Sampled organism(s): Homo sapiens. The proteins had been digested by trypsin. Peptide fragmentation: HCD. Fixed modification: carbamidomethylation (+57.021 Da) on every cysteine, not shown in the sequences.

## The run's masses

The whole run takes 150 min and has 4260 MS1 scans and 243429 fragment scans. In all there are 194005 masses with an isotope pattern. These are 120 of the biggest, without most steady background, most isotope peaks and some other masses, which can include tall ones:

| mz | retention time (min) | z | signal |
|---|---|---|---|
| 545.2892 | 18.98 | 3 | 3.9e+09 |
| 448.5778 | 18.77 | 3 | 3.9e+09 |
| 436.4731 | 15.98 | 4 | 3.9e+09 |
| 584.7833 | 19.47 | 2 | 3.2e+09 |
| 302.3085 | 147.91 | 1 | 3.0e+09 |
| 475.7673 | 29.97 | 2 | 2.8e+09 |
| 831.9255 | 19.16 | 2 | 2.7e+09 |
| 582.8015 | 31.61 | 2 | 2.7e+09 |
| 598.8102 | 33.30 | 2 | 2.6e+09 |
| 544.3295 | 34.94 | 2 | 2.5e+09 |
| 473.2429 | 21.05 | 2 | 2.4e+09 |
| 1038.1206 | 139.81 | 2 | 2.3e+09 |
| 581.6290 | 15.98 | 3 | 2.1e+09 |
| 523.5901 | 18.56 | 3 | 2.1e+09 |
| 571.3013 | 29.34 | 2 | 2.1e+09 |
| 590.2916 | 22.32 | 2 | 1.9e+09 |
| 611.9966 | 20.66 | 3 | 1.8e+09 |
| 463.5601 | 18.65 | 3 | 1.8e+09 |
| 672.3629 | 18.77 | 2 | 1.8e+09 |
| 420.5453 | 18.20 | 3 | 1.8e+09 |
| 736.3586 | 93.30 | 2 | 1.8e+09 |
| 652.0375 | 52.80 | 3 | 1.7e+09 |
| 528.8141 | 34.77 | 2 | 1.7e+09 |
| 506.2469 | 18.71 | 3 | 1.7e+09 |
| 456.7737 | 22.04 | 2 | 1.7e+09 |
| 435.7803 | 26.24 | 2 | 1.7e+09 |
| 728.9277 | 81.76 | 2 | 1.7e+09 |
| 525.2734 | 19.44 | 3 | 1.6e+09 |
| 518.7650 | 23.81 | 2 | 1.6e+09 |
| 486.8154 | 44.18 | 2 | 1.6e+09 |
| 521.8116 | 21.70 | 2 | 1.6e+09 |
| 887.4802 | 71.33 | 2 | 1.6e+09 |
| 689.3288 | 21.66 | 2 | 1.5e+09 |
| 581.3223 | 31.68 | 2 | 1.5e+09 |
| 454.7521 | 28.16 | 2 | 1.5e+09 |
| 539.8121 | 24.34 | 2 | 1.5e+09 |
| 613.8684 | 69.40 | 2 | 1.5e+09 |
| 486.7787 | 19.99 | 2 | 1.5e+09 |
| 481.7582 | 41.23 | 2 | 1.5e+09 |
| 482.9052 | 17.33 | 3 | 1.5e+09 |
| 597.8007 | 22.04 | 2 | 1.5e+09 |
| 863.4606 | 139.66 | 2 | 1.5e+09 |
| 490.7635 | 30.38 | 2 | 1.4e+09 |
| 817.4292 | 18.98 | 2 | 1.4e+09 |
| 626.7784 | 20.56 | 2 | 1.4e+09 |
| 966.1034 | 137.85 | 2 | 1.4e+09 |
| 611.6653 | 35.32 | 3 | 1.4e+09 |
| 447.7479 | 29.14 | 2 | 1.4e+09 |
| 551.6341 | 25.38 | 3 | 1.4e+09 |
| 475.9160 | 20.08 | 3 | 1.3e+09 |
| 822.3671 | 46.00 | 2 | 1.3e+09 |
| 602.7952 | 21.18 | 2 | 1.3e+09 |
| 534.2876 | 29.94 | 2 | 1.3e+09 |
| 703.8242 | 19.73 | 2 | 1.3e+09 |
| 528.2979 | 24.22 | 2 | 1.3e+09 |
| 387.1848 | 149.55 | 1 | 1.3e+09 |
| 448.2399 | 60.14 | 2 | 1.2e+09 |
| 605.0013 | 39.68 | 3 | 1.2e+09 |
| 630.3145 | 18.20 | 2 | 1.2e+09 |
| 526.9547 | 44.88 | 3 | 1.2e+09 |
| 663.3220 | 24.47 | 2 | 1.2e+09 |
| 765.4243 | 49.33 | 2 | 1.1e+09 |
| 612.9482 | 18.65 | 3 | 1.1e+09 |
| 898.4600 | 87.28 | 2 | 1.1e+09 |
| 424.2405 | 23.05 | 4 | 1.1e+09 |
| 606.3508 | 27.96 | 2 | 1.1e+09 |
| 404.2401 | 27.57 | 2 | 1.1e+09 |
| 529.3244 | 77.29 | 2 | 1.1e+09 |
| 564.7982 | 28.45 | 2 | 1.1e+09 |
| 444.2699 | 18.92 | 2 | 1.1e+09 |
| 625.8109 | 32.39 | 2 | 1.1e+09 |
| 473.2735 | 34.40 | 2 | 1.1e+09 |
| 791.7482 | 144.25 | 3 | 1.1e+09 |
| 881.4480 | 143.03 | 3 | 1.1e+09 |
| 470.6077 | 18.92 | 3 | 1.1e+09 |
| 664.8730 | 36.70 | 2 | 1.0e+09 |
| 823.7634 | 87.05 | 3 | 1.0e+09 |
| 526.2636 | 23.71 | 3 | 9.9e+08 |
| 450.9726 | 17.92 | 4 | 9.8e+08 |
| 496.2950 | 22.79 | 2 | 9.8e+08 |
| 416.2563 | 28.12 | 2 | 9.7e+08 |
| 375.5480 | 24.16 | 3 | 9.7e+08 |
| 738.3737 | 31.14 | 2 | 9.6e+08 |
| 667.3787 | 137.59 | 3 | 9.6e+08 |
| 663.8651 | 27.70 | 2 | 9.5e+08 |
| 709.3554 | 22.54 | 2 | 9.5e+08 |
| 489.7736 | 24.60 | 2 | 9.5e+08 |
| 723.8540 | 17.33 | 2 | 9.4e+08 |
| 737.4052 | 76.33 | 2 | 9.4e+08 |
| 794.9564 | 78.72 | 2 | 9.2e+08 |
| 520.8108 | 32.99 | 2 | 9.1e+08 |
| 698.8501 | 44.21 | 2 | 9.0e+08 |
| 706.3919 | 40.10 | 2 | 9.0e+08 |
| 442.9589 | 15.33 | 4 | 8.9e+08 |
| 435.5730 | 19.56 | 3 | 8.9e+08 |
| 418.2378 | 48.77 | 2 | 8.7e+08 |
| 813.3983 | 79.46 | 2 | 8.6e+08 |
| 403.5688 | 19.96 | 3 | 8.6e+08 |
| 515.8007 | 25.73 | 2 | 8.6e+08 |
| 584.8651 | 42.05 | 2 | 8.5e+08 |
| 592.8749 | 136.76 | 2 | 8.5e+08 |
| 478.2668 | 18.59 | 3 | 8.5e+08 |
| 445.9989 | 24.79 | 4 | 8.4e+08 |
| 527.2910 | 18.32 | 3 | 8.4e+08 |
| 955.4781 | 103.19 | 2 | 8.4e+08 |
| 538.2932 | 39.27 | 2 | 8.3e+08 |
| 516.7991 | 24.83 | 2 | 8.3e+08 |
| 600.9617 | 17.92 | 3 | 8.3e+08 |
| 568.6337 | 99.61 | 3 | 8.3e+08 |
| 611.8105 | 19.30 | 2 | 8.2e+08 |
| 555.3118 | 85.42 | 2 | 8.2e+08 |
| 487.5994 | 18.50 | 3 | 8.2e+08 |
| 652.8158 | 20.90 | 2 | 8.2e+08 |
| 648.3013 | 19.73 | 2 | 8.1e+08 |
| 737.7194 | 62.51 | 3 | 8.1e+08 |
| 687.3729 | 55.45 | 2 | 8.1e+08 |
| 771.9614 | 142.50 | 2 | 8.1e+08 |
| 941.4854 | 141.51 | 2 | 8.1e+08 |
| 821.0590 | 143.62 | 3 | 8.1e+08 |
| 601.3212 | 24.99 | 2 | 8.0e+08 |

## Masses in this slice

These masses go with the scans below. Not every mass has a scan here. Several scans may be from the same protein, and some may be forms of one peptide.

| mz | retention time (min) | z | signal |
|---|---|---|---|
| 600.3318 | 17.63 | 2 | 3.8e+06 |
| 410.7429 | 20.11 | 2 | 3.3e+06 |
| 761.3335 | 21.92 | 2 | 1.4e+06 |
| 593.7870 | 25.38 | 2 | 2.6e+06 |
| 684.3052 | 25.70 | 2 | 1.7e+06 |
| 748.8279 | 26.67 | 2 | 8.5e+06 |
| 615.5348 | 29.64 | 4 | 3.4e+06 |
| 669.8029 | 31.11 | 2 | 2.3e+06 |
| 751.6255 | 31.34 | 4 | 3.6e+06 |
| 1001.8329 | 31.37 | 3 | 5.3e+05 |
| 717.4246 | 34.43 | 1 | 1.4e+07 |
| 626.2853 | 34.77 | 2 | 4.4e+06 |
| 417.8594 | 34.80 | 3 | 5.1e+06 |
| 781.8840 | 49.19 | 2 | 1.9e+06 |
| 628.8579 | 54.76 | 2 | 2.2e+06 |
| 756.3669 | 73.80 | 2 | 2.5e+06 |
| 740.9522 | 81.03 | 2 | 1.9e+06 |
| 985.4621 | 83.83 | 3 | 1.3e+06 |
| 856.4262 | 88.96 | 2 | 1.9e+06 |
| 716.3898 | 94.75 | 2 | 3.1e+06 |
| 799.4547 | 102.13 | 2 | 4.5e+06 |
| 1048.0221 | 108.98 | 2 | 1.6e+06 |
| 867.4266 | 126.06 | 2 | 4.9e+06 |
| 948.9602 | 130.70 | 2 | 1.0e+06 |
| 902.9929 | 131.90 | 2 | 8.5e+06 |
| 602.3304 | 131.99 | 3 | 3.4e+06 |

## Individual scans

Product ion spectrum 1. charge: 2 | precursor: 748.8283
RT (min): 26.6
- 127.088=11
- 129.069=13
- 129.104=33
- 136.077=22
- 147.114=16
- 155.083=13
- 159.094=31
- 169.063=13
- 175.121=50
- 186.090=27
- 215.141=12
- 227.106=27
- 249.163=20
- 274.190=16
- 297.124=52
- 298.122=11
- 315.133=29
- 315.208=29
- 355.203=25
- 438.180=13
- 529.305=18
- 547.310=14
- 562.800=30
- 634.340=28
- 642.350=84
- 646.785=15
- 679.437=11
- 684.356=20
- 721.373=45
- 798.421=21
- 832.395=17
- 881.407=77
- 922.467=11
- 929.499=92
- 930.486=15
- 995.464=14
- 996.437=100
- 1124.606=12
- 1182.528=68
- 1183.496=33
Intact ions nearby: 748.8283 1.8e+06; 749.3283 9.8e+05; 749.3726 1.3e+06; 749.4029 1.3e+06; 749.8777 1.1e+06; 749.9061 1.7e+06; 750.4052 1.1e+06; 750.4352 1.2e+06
Potential peptides:
1. EGQWDCSSCLVR 0.99
Assignments:
- 996.437: y8
- 881.407: y7
- 1182.528: y9
- 297.124: b3-H2O
- 175.121: y1
- 721.373: y6
- 159.094: immonium W
- 315.133: b3
- 634.340: y5
- 274.190: y2
- 646.785: y10-H2O++
- 547.310: y4
- 169.063: b2-H2O

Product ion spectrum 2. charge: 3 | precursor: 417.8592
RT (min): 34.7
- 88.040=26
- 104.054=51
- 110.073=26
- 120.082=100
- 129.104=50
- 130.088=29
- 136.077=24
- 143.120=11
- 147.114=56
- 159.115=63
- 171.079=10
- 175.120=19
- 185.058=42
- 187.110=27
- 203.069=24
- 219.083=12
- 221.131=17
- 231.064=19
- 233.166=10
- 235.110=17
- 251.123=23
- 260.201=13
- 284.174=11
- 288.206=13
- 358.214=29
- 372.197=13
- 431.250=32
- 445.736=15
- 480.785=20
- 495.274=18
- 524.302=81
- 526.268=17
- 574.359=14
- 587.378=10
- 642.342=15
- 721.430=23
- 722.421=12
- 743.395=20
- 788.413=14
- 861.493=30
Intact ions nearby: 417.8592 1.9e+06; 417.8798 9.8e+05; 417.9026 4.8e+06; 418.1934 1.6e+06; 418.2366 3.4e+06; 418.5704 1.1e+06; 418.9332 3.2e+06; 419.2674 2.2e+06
Potential peptides:
1. DDMFTFHGPGK 0.99
Assignments:
- 120.082: immonium F
- 147.114: y1
- 104.054: immonium M
- 129.104: y1-H2O
- 358.214: y4
- 130.088: y1-NH3
- 187.110: y2-NH3
- 110.073: immonium H
- 88.040: a1
- 203.069: a2
- 743.395: y7
- 231.064: b2
- 495.274: y5
- 445.736: y8++
- 642.342: y6
- 372.197: y7++

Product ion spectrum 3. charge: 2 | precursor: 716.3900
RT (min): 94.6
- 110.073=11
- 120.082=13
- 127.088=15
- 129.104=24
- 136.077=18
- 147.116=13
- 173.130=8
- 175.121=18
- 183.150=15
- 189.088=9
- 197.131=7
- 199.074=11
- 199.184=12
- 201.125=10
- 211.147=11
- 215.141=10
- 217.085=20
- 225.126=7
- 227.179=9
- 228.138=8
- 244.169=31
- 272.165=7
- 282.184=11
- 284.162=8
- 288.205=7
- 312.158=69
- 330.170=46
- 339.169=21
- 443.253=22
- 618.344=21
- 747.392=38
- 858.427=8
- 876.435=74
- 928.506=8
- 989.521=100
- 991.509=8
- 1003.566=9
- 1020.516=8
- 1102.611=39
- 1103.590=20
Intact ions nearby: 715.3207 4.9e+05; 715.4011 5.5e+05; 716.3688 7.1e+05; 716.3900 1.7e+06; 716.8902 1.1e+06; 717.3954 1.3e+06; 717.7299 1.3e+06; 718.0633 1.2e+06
Potential peptides:
1. DTLLLEECGLLR 0.99
Assignments:
- 989.521: y8
- 876.435: y7
- 312.158: b3-H2O
- 330.170: b3
- 1102.611: y9
- 747.392: y6
- 443.253: b4
- 618.344: y5
- 217.085: b2
- 175.121: y1
- 199.184: internal LL-CO
- 199.074: b2-H2O
- 215.141: internal TL
- 227.179: internal LL
- 189.088: a2
- 858.427: y7-H2O
- 288.205: y2
- 197.131: internal TL-H2O

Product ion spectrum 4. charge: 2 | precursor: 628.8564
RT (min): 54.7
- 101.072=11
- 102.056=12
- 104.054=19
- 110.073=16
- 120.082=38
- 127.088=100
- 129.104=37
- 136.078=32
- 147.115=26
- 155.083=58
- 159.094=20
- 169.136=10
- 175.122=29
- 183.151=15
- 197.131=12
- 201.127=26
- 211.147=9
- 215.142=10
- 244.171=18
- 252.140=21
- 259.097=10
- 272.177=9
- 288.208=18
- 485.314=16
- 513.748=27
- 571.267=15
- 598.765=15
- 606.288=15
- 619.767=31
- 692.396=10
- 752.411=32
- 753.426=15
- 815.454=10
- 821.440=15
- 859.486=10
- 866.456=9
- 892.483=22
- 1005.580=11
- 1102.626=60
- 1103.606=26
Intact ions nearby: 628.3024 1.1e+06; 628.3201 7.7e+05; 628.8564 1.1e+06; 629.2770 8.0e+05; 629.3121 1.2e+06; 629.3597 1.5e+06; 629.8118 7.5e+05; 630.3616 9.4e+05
Potential peptides:
1. GPPLAETVFTPK 0.99
Assignments:
- 127.088: a2
- 1102.626: y10
- 155.083: b2
- 120.082: immonium F
- 129.104: y1-H2O
- 147.115: y1
- 892.483: y8
- 252.140: b3
- 244.171: y2
- 821.440: y7
- 102.056: immonium E
- 1005.580: y9
- 692.396: y6

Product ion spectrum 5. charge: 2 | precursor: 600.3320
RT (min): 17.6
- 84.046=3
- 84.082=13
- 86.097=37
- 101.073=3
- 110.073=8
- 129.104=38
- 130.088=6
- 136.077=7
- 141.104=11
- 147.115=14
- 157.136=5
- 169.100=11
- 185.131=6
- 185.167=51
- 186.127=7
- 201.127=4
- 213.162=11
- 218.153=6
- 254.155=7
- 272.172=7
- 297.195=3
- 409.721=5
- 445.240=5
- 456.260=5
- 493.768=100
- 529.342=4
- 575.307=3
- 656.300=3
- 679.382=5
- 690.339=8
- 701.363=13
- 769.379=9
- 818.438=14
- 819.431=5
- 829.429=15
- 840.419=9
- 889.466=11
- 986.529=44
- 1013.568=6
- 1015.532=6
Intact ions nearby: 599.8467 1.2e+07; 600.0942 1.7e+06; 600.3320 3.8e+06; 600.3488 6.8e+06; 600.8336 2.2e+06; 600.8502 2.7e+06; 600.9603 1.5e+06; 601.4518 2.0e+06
Potential peptides:
1. IASVQGSTPSPR 0.75
2. anything else 0.25
Assignments:
- 86.097: immonium L/I
- 829.429: y8
- 701.363: y7
- 272.172: y2
- 254.155: b3-H2O
- 1015.532: y10
- 185.131: b2
- 456.260: y4
- 157.136: a2
- 84.046: immonium Q-NH3
- 101.073: immonium Q

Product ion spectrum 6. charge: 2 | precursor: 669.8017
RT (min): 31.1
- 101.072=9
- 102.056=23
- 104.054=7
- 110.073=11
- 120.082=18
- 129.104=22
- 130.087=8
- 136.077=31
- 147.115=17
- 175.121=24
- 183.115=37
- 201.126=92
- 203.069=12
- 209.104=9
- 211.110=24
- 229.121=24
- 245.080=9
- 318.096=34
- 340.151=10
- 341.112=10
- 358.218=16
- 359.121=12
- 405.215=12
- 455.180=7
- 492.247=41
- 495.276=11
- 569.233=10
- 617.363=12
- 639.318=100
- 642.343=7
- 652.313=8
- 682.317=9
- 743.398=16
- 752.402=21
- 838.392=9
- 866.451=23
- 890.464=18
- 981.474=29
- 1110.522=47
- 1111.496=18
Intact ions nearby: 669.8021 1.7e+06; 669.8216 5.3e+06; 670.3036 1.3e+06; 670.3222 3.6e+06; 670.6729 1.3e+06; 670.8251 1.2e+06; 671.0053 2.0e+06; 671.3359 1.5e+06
Against scan 2, the neutral mass is about 87.03 Da heavier. Recurring here: that scan's y1, y4, y5, y6 and y7. Moved by the same mass: scan 2's b2 to 318.096 (b3 here).
Potential peptides:
1. SDDMFTFHGPGK 0.99
Assignments:
- 318.096: b3
- 129.104: y1-H2O
- 120.082: immonium F
- 890.464: y8
- 147.115: y1
- 743.398: y7
- 358.218: y4
- 203.069: b2
- 110.073: immonium H
- 495.276: y5
- 130.087: y1-NH3
- 104.054: immonium M
- 642.343: y6

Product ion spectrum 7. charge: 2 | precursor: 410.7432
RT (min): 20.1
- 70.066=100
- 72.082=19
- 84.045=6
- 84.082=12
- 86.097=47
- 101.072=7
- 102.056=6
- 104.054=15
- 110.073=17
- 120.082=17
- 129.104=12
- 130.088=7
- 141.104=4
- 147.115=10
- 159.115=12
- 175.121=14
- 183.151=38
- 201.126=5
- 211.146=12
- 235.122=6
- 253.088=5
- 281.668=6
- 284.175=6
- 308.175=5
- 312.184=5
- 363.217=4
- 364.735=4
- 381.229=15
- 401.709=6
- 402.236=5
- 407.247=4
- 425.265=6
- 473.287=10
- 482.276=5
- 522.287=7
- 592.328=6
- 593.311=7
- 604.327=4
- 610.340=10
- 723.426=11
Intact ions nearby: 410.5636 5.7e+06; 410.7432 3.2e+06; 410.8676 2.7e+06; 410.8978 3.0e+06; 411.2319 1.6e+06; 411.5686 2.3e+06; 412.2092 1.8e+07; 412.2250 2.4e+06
Potential peptides:
1. PLQTPHK 0.99
Assignments:
- 70.066: immonium P
- 86.097: immonium L/I
- 183.151: a2
- 110.073: immonium H
- 381.229: y3
- 129.104: y1-H2O
- 84.082: immonium K-NH3
- 211.146: b2
- 723.426: y6
- 147.115: y1
- 610.340: y5
- 130.088: y1-NH3
- 101.072: immonium Q
- 593.311: y5-NH3
- 235.122: internal PH
- 592.328: y5-H2O
- 284.175: y2
- 84.045: immonium Q-NH3
- 482.276: y4
- 363.217: y3-H2O

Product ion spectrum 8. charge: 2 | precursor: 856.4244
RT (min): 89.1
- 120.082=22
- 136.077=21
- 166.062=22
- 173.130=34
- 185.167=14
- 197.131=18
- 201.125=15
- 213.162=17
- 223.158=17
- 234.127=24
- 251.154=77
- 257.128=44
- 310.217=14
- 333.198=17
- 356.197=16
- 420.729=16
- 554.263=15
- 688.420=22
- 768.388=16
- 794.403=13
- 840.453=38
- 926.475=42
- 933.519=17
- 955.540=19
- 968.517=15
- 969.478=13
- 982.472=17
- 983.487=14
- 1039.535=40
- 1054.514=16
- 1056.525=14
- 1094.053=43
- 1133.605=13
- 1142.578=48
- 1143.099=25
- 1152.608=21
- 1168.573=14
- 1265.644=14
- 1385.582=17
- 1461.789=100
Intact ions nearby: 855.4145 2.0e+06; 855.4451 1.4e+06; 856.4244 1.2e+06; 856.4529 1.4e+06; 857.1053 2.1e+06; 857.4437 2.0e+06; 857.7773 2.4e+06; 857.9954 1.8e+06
Potential peptides:
1. SLGGNDELSATFLEMK 0.90
Assignments:
- 926.475: y8
- 1039.535: y9
- 173.130: a2
- 120.082: immonium F
- 768.388: y6
- 201.125: b2
- 1168.573: y10

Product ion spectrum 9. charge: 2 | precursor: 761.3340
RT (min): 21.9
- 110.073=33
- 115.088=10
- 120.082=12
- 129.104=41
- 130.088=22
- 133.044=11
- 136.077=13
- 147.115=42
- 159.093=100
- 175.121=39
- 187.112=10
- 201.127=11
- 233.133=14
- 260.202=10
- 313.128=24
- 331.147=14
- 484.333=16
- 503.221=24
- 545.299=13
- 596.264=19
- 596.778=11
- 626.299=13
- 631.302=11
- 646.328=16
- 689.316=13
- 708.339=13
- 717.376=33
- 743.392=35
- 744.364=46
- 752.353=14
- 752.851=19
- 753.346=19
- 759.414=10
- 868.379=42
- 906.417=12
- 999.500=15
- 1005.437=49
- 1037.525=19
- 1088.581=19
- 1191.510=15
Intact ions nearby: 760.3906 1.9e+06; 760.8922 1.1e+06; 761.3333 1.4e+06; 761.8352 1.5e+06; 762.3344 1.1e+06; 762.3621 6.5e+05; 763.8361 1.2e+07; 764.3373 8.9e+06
Potential peptides:
1. GSWWHCNSCSLK 0.99
Assignments:
- 159.093: immonium W
- 1005.437: y8
- 147.115: y1
- 868.379: y7
- 129.104: y1-H2O
- 110.073: immonium H
- 503.221: y8++
- 313.128: b3-H2O
- 130.088: y1-NH3
- 596.264: y9++
- 1191.510: y9
- 331.147: b3
- 708.339: y6
- 133.044: immonium C(cam)
- 201.127: internal SL
- 260.202: y2

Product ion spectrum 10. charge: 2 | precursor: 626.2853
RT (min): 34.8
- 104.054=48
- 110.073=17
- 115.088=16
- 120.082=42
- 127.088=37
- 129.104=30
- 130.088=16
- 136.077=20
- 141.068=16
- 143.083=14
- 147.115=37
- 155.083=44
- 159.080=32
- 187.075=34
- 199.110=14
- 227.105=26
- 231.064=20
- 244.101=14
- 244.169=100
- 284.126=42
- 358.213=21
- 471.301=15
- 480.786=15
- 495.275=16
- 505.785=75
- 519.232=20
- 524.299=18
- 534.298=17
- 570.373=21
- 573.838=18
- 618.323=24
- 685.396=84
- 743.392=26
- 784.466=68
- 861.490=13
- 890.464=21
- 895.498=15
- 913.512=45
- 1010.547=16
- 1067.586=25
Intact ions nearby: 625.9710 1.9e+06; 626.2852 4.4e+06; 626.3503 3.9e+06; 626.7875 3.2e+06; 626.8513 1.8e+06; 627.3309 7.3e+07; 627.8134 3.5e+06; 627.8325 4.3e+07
Same neutral mass as scan 2, at another charge and at about the same time. Shared peaks include scan 2's b2, y1, y4, y5 and y7.
Potential peptides:
1. DDMFTFHGPGK 0.99
Assignments:
- 104.054: immonium M
- 120.082: immonium F
- 147.115: y1
- 129.104: y1-H2O
- 743.392: y7
- 358.213: y4
- 890.464: y8
- 231.064: b2
- 110.073: immonium H
- 495.275: y5
- 130.088: y1-NH3

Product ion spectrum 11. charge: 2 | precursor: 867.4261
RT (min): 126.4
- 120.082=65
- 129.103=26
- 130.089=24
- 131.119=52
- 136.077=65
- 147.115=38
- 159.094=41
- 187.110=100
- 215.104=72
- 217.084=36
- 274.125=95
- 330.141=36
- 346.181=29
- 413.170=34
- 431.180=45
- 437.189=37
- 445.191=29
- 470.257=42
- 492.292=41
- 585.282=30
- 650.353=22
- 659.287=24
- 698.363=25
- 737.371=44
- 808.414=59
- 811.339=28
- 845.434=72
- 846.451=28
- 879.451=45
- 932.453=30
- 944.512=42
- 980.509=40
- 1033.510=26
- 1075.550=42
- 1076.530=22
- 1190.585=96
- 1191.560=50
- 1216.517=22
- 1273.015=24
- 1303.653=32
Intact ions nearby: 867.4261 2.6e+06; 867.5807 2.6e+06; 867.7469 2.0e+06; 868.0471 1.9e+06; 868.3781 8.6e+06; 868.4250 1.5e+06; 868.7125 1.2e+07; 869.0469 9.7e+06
Potential peptides:
1. DVDTLDMVFLDHWK 0.99
Assignments:
- 187.110: a2
- 1190.585: y9
- 845.434: y6
- 215.104: b2
- 120.082: immonium F
- 431.180: b4
- 470.257: y3
- 1075.550: y8
- 944.512: y7
- 159.094: immonium W
- 147.115: y1
- 217.084: internal DT
- 413.170: b4-H2O
- 1303.653: y10
- 585.282: y4
- 129.103: y1-H2O
- 698.363: y5
- 130.089: y1-NH3
- 659.287: b6

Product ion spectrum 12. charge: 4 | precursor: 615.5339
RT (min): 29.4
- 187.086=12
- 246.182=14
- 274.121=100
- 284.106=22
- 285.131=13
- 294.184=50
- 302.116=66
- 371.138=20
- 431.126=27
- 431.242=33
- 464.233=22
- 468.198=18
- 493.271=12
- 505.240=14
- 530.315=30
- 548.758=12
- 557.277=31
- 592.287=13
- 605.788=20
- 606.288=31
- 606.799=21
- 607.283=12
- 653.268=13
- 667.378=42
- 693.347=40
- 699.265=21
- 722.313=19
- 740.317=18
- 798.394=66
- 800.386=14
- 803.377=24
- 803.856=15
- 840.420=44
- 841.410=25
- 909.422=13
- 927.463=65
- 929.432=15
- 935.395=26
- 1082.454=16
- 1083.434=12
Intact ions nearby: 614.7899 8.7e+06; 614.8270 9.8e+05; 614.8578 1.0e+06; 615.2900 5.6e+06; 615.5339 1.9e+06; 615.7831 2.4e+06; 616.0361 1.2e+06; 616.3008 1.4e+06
Potential peptides:
1. HDGTGGQSIYGDKFEDENFDVK as its M+1 isotope 0.15
2. HDGTGGQSIYGDKFEDEN[Deamidated]FDVK 0.10
3. anything else 0.75
Assignments for the first candidate:
- 246.182: y2
- 653.268: b7

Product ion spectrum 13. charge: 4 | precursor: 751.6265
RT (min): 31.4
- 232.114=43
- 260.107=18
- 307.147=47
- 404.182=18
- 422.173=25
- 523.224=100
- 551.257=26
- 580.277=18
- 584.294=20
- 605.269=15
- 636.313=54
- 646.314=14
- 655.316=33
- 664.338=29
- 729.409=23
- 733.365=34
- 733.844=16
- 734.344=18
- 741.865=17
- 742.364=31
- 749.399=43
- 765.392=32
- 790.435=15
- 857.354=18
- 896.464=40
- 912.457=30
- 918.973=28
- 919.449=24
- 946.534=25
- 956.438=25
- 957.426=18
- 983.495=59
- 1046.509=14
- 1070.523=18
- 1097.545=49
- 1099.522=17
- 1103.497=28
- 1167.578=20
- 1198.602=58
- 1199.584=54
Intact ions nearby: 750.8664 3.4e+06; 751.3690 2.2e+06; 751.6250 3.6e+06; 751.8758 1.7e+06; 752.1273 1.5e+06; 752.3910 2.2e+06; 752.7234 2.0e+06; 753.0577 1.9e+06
Potential peptides:
1. CVACDASKPTHKPIAEAPSAFTLGSEMK 0.90
Assignments:
- 983.495: y9
- 232.114: a2
- 765.392: y7
- 912.457: y8
- 664.338: y6
- 551.257: y5
- 1167.578: y11
- 584.294: y11++
- 260.107: b2
- 1070.523: y10
- 605.269: b11-H2O++
- 1046.509: b20++

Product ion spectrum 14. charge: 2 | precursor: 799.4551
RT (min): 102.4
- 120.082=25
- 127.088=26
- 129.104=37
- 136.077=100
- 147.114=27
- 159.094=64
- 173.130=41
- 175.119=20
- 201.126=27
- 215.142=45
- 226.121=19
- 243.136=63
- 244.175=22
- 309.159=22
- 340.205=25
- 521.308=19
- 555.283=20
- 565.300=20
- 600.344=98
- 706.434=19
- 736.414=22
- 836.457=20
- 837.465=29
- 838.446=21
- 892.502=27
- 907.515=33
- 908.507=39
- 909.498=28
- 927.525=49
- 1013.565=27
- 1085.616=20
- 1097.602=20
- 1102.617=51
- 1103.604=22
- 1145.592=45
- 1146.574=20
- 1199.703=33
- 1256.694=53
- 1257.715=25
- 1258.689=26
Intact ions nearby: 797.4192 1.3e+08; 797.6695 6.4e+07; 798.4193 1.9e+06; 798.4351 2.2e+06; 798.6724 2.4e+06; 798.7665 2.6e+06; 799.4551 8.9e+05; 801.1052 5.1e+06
Potential peptides:
1. ELVGPPLAETVFTPK 0.90
Assignments:
- 600.344: y11++
- 243.136: b2
- 1256.694: y12
- 1102.617: y10
- 215.142: a2
- 129.104: y1-H2O
- 147.114: y1
- 120.082: immonium F
- 1085.616: y10-NH3

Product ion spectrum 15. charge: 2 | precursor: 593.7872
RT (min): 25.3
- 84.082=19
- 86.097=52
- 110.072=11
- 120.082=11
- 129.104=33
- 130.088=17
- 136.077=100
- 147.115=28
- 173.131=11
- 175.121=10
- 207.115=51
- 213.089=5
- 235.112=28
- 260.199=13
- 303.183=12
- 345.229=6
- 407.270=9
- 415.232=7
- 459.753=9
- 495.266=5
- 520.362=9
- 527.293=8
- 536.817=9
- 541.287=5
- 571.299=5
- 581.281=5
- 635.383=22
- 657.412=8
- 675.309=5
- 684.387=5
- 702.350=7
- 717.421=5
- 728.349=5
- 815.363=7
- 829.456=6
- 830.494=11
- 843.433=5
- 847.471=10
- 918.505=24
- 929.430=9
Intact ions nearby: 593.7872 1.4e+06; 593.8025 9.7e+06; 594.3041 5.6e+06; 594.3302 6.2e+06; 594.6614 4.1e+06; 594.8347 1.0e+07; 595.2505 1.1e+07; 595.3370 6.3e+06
Potential peptides:
1. SGLNSFYDQR 0.90
Assignments:
- 136.077: immonium Y
- 86.097: immonium L/I
- 303.183: y2
- 120.082: immonium F
- 175.121: y1
- 929.430: y7
- 581.281: y4
- 728.349: y5

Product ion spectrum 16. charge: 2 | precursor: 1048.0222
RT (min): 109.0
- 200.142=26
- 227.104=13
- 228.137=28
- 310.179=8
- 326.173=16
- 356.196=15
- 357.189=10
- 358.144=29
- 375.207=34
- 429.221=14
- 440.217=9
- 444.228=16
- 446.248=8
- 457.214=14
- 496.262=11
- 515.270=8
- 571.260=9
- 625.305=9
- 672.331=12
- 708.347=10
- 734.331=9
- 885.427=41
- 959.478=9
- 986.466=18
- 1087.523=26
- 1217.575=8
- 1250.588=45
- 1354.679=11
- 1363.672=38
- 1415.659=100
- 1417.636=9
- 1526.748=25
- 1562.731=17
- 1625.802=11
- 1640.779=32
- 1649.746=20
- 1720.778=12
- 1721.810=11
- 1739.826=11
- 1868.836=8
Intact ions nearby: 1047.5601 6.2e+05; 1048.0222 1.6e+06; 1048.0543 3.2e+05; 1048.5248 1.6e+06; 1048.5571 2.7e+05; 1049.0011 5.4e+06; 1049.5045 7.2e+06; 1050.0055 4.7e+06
Potential peptides:
1. NLFASFPTEESSINYTFK 0.90
Assignments:
- 1415.659: y12
- 375.207: b3
- 228.137: b2
- 200.142: a2
- 1649.746: y14
- 1562.731: y13
- 429.221: b4-NH3
- 672.331: y5
- 1720.778: y15
- 708.347: y12++
- 357.189: b3-H2O
- 959.478: y8
- 446.248: b4
- 515.270: b5-H2O
- 1217.575: y10

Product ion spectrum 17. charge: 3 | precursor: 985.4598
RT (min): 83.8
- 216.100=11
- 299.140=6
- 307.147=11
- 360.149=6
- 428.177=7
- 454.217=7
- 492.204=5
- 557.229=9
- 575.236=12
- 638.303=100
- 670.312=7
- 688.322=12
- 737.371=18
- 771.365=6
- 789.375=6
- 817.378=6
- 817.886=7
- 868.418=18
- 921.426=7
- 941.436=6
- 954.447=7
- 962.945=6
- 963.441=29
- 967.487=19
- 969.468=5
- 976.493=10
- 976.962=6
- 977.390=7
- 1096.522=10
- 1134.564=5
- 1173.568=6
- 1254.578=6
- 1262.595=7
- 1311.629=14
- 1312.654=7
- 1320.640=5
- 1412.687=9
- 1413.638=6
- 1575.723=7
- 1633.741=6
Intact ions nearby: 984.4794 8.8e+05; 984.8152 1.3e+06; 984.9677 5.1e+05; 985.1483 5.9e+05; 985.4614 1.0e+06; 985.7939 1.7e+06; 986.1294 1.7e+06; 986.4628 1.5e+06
Potential peptides:
1. SQTEEITSTTDSVYTGGTEVMVPSFCK 0.99
Assignments:
- 638.303: y5
- 967.487: y8
- 737.371: y6
- 868.418: y7
- 1311.629: y12
- 575.236: b5
- 688.322: b6
- 307.147: y2
- 216.100: b2
- 1096.522: y9
- 1412.687: y13
- 557.229: b5-H2O
- 670.312: b6-H2O
- 1575.723: y14
- 428.177: b4-H2O
- 454.217: y3
- 771.365: b7-H2O
- 789.375: b7
- 299.140: b3-H2O
- 1254.578: y11

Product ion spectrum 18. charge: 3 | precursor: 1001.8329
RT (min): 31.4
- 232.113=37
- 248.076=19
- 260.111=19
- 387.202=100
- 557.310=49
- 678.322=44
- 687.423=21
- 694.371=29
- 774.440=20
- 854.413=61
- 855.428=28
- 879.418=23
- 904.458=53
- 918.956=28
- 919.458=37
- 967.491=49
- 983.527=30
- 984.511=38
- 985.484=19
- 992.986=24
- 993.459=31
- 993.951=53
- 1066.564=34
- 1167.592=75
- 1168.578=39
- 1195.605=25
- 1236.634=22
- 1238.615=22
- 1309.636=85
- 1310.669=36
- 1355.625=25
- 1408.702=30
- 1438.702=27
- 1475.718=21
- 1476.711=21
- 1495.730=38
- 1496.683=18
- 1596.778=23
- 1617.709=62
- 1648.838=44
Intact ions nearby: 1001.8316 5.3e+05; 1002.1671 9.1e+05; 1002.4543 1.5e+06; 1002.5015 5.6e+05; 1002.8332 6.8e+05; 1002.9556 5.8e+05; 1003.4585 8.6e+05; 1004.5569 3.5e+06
Potential peptides:
1. CVACDASKPTHKPIAEAPSAFTLGSEMK 0.60
2. anything else 0.40
Assignments:
- 1167.592: y11
- 967.491: b18++
- 678.322: b12++
- 1648.838: y16
- 232.113: a2
- 919.458: b17++ isotope
- 918.956: b17++
- 1438.702: y14
- 1355.625: b12
- 1238.615: y12
- 260.111: b2
Probably mixed in: SCCTSVNEVICHGIPDR (2+), giving y3 387.202, y5 557.310, y6 694.371, y9 1066.564, y10 1195.605, b14 1617.709

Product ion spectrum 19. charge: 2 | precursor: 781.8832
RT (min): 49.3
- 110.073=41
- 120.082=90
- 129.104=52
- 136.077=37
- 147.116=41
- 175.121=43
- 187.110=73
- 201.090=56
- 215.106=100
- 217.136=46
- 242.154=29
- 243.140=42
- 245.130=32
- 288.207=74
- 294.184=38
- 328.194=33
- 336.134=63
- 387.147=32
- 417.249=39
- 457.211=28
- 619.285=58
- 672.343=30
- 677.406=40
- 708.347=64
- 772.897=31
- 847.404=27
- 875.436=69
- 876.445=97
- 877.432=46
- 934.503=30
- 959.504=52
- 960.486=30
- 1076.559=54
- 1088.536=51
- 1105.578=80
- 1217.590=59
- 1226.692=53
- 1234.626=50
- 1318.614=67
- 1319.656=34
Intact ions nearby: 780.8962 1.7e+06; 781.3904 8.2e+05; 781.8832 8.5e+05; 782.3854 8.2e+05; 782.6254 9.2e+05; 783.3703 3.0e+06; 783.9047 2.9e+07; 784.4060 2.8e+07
Compared with scan 16, the neutral mass is about 532.28 Da lighter. Recurring here: scan 16's y5, y10 and y12++.
Potential peptides:
1. FPTEESSINYTFK 0.99
Assignments:
- 120.082: immonium F
- 1318.614: y11
- 708.347: y12++
- 1217.590: y10
- 129.104: y1-H2O
- 959.504: y8
- 1088.536: y9
- 217.136: a2
- 147.116: y1
- 294.184: y2
- 136.077: immonium Y
- 245.130: b2
- 672.343: y5
- 457.211: b4-H2O

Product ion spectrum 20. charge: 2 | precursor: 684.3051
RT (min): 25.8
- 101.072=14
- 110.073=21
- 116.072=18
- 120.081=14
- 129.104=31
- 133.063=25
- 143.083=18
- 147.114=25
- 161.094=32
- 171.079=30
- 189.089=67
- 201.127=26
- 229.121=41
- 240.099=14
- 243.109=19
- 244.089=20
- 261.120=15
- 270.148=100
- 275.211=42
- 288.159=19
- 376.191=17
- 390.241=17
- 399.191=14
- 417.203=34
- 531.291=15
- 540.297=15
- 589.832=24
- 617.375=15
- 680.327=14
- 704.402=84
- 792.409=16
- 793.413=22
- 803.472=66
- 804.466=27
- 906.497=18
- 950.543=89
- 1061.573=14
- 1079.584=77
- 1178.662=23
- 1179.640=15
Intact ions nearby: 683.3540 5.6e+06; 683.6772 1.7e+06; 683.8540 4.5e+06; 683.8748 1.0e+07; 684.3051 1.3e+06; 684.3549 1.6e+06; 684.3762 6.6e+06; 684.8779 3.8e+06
Potential peptides:
1. GQWDCSSCLVR 0.55
2. anything else 0.45
Assignments:
- 101.072: immonium Q

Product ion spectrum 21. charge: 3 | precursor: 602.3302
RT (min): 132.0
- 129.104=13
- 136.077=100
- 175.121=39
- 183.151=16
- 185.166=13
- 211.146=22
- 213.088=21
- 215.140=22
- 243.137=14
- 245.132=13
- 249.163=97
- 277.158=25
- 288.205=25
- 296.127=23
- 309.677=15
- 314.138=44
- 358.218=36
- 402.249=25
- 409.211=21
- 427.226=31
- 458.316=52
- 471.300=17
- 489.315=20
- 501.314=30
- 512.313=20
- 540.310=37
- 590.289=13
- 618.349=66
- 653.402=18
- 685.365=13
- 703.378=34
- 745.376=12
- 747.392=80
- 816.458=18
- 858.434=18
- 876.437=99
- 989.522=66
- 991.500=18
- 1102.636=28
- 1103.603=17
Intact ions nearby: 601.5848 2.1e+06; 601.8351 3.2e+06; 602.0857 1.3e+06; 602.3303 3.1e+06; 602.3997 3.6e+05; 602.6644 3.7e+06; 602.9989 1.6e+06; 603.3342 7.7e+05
Relative to scan 3, the neutral mass is about 373.20 Da heavier. Recurring here: that scan's y1, y2, y5, y6, y7 and y8. Moved by the same mass: that scan's b2 to 590.289 (b5 here), b3 to 703.378 (b6 here), b4 to 816.458 (b7 here).
Potential peptides:
1. YLPDTLLLEECGLLR 0.99
Assignments:
- 136.077: immonium Y
- 876.437: y7
- 249.163: a2
- 747.392: y6
- 618.349: y5
- 989.522: y8
- 458.316: y4
- 314.138: internal PDT
- 175.121: y1
- 540.310: internal PDTLL
- 703.378: b6
- 427.226: internal LPDT
- 277.158: b2
- 288.205: y2
- 296.127: internal PDT-H2O
- 215.140: internal TL
- 211.146: internal LP
- 213.088: internal PD
- 816.458: b7
- 183.151: internal LP-CO
- 309.677: y5++
- 243.137: internal LE
- 685.365: b6-H2O
- 590.289: b5

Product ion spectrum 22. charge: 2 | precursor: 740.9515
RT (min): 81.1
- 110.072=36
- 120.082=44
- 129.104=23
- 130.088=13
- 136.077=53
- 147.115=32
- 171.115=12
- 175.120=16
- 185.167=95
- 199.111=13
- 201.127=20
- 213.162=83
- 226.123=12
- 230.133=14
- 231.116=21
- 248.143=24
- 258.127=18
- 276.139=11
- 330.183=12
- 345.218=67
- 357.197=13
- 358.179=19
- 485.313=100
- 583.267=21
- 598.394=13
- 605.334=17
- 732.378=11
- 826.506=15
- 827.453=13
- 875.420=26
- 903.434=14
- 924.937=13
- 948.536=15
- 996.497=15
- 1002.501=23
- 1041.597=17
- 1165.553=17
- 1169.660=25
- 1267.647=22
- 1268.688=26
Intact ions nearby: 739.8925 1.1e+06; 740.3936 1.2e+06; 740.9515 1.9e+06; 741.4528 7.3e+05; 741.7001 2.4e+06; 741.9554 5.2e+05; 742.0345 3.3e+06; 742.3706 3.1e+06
Potential peptides:
1. LVVGASQDIIPQLK 0.99
Assignments:
- 485.313: y4
- 185.167: a2
- 213.162: b2
- 147.115: y1
- 1169.660: y11
- 129.104: y1-H2O
- 1041.597: y9
- 826.506: y7
- 598.394: y5
- 130.088: y1-NH3

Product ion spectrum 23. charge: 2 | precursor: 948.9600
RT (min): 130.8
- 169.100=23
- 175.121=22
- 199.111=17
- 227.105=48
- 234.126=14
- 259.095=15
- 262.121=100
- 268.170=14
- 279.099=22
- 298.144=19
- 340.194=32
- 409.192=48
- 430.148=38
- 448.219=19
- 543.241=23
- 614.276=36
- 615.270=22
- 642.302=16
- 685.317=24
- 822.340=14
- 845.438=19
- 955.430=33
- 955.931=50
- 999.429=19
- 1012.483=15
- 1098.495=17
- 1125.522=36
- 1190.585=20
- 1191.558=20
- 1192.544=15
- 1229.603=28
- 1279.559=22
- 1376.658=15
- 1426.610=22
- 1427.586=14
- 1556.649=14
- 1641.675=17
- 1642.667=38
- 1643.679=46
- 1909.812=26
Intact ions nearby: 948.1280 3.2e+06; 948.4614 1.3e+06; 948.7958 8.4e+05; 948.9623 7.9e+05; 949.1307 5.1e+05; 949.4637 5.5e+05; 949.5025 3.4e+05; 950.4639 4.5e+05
Against scan 11, the neutral mass is about 163.07 Da heavier. Recurring here: scan 11's y6 and y9. Moved by the same mass: that scan's b6 to 822.340 (b7 here).
Potential peptides:
1. YDVDTLDMVFLDHWK 0.90
Assignments:
- 279.099: b2
- 1190.585: y9
- 845.438: y6
- 822.340: b7

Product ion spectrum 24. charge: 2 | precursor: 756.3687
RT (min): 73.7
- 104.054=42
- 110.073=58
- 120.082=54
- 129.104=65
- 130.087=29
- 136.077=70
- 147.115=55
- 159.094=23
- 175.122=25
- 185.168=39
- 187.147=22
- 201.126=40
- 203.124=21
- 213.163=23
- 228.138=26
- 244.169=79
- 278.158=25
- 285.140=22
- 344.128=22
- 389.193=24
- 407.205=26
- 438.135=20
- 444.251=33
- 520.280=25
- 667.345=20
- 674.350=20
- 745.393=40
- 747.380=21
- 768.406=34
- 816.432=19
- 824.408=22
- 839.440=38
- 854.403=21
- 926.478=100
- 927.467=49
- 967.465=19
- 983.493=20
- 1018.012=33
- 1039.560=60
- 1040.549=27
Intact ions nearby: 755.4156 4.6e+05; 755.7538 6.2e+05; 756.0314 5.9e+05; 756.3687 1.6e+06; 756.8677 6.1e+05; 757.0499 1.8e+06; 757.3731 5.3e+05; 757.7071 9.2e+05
Potential peptides:
1. GGNDELSATFLEMK 0.99
Assignments:
- 926.478: y8
- 129.104: y1-H2O
- 1039.560: y9
- 147.115: y1
- 120.082: immonium F
- 104.054: immonium M
- 839.440: y7
- 768.406: y6
- 130.087: y1-NH3
- 407.205: y3
- 278.158: y2
- 520.280: y4
- 389.193: y3-H2O
- 344.128: b4
- 667.345: y5

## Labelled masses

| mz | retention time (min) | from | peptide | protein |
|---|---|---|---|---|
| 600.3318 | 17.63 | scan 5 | IASVQGSTPSPR (uncertain) | RANBP2, if the peptide is right |
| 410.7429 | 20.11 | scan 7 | PLQTPHK | RANBP2 (or a close relative) |
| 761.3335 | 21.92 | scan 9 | GSWWHCNSCSLK | RANBP2 |
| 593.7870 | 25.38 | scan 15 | SGLNSFYDQR | RANBP2 (or a close relative) |
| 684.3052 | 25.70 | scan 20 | GQWDCSSCLVR (uncertain) | RANBP2, if the peptide is right |
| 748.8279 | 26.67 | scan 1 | EGQWDCSSCLVR | RANBP2 |
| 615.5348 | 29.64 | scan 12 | HDGTGGQSIYGDKFEDENFDVK as its M+1 isotope (only a guess) | RANBP2, if the peptide is right |
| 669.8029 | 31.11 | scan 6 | SDDMFTFHGPGK | RANBP2 |
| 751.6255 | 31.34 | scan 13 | CVACDASKPTHKPIAEAPSAFTLGSEMK | RANBP2 |
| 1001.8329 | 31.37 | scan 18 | CVACDASKPTHKPIAEAPSAFTLGSEMK (uncertain) | RANBP2, if the peptide is right |
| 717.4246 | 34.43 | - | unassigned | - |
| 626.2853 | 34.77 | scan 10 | DDMFTFHGPGK | RANBP2 |
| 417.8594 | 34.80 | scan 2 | DDMFTFHGPGK | RANBP2 |
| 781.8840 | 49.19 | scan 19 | FPTEESSINYTFK | RANBP2 (or a close relative) |
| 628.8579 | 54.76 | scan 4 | GPPLAETVFTPK | RANBP2 |
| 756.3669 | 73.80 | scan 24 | GGNDELSATFLEMK | RANBP2 (or a close relative) |
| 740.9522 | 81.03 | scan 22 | LVVGASQDIIPQLK | COMT |
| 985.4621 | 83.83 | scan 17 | SQTEEITSTTDSVYTGGTEVMVPSFCK | RANBP2 |
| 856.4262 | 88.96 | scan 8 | SLGGNDELSATFLEMK | RANBP2 (or a close relative) |
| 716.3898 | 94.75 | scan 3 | DTLLLEECGLLR | COMT |
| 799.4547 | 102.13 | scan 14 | ELVGPPLAETVFTPK | RANBP2 |
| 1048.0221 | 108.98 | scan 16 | NLFASFPTEESSINYTFK | RANBP2 |
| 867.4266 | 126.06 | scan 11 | DVDTLDMVFLDHWK | COMT |
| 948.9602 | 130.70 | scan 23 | YDVDTLDMVFLDHWK | COMT |
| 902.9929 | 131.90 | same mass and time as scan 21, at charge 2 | YLPDTLLLEECGLLR | COMT |
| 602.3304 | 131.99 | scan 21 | YLPDTLLLEECGLLR | COMT |

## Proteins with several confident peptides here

- Scans 1, 2, 4, 6, 7, 8, 9, 10, 13, 14, 15, 16, 17, 19 and 24: 14 peptides of E3 SUMO-protein ligase RanBP2 (RANBP2, P49792). These scans cover residues 271-286, 587-596, 1128-1139, 1353-1364, 1384-1398, 1544-1555, 1801-1828, 2150-2156, 2595-2612 and 2766-2792 of its 3224 residues. 5 of the peptides could also come from a close relative. Scans 5, 12, 18 and 20 may belong here too.
- Scans 3, 11, 21, 22 and 23: 5 peptides of Catechol O-methyltransferase (COMT, P21964). These scans cover residues 164-177, 180-194 and 197-211 of its 271 residues.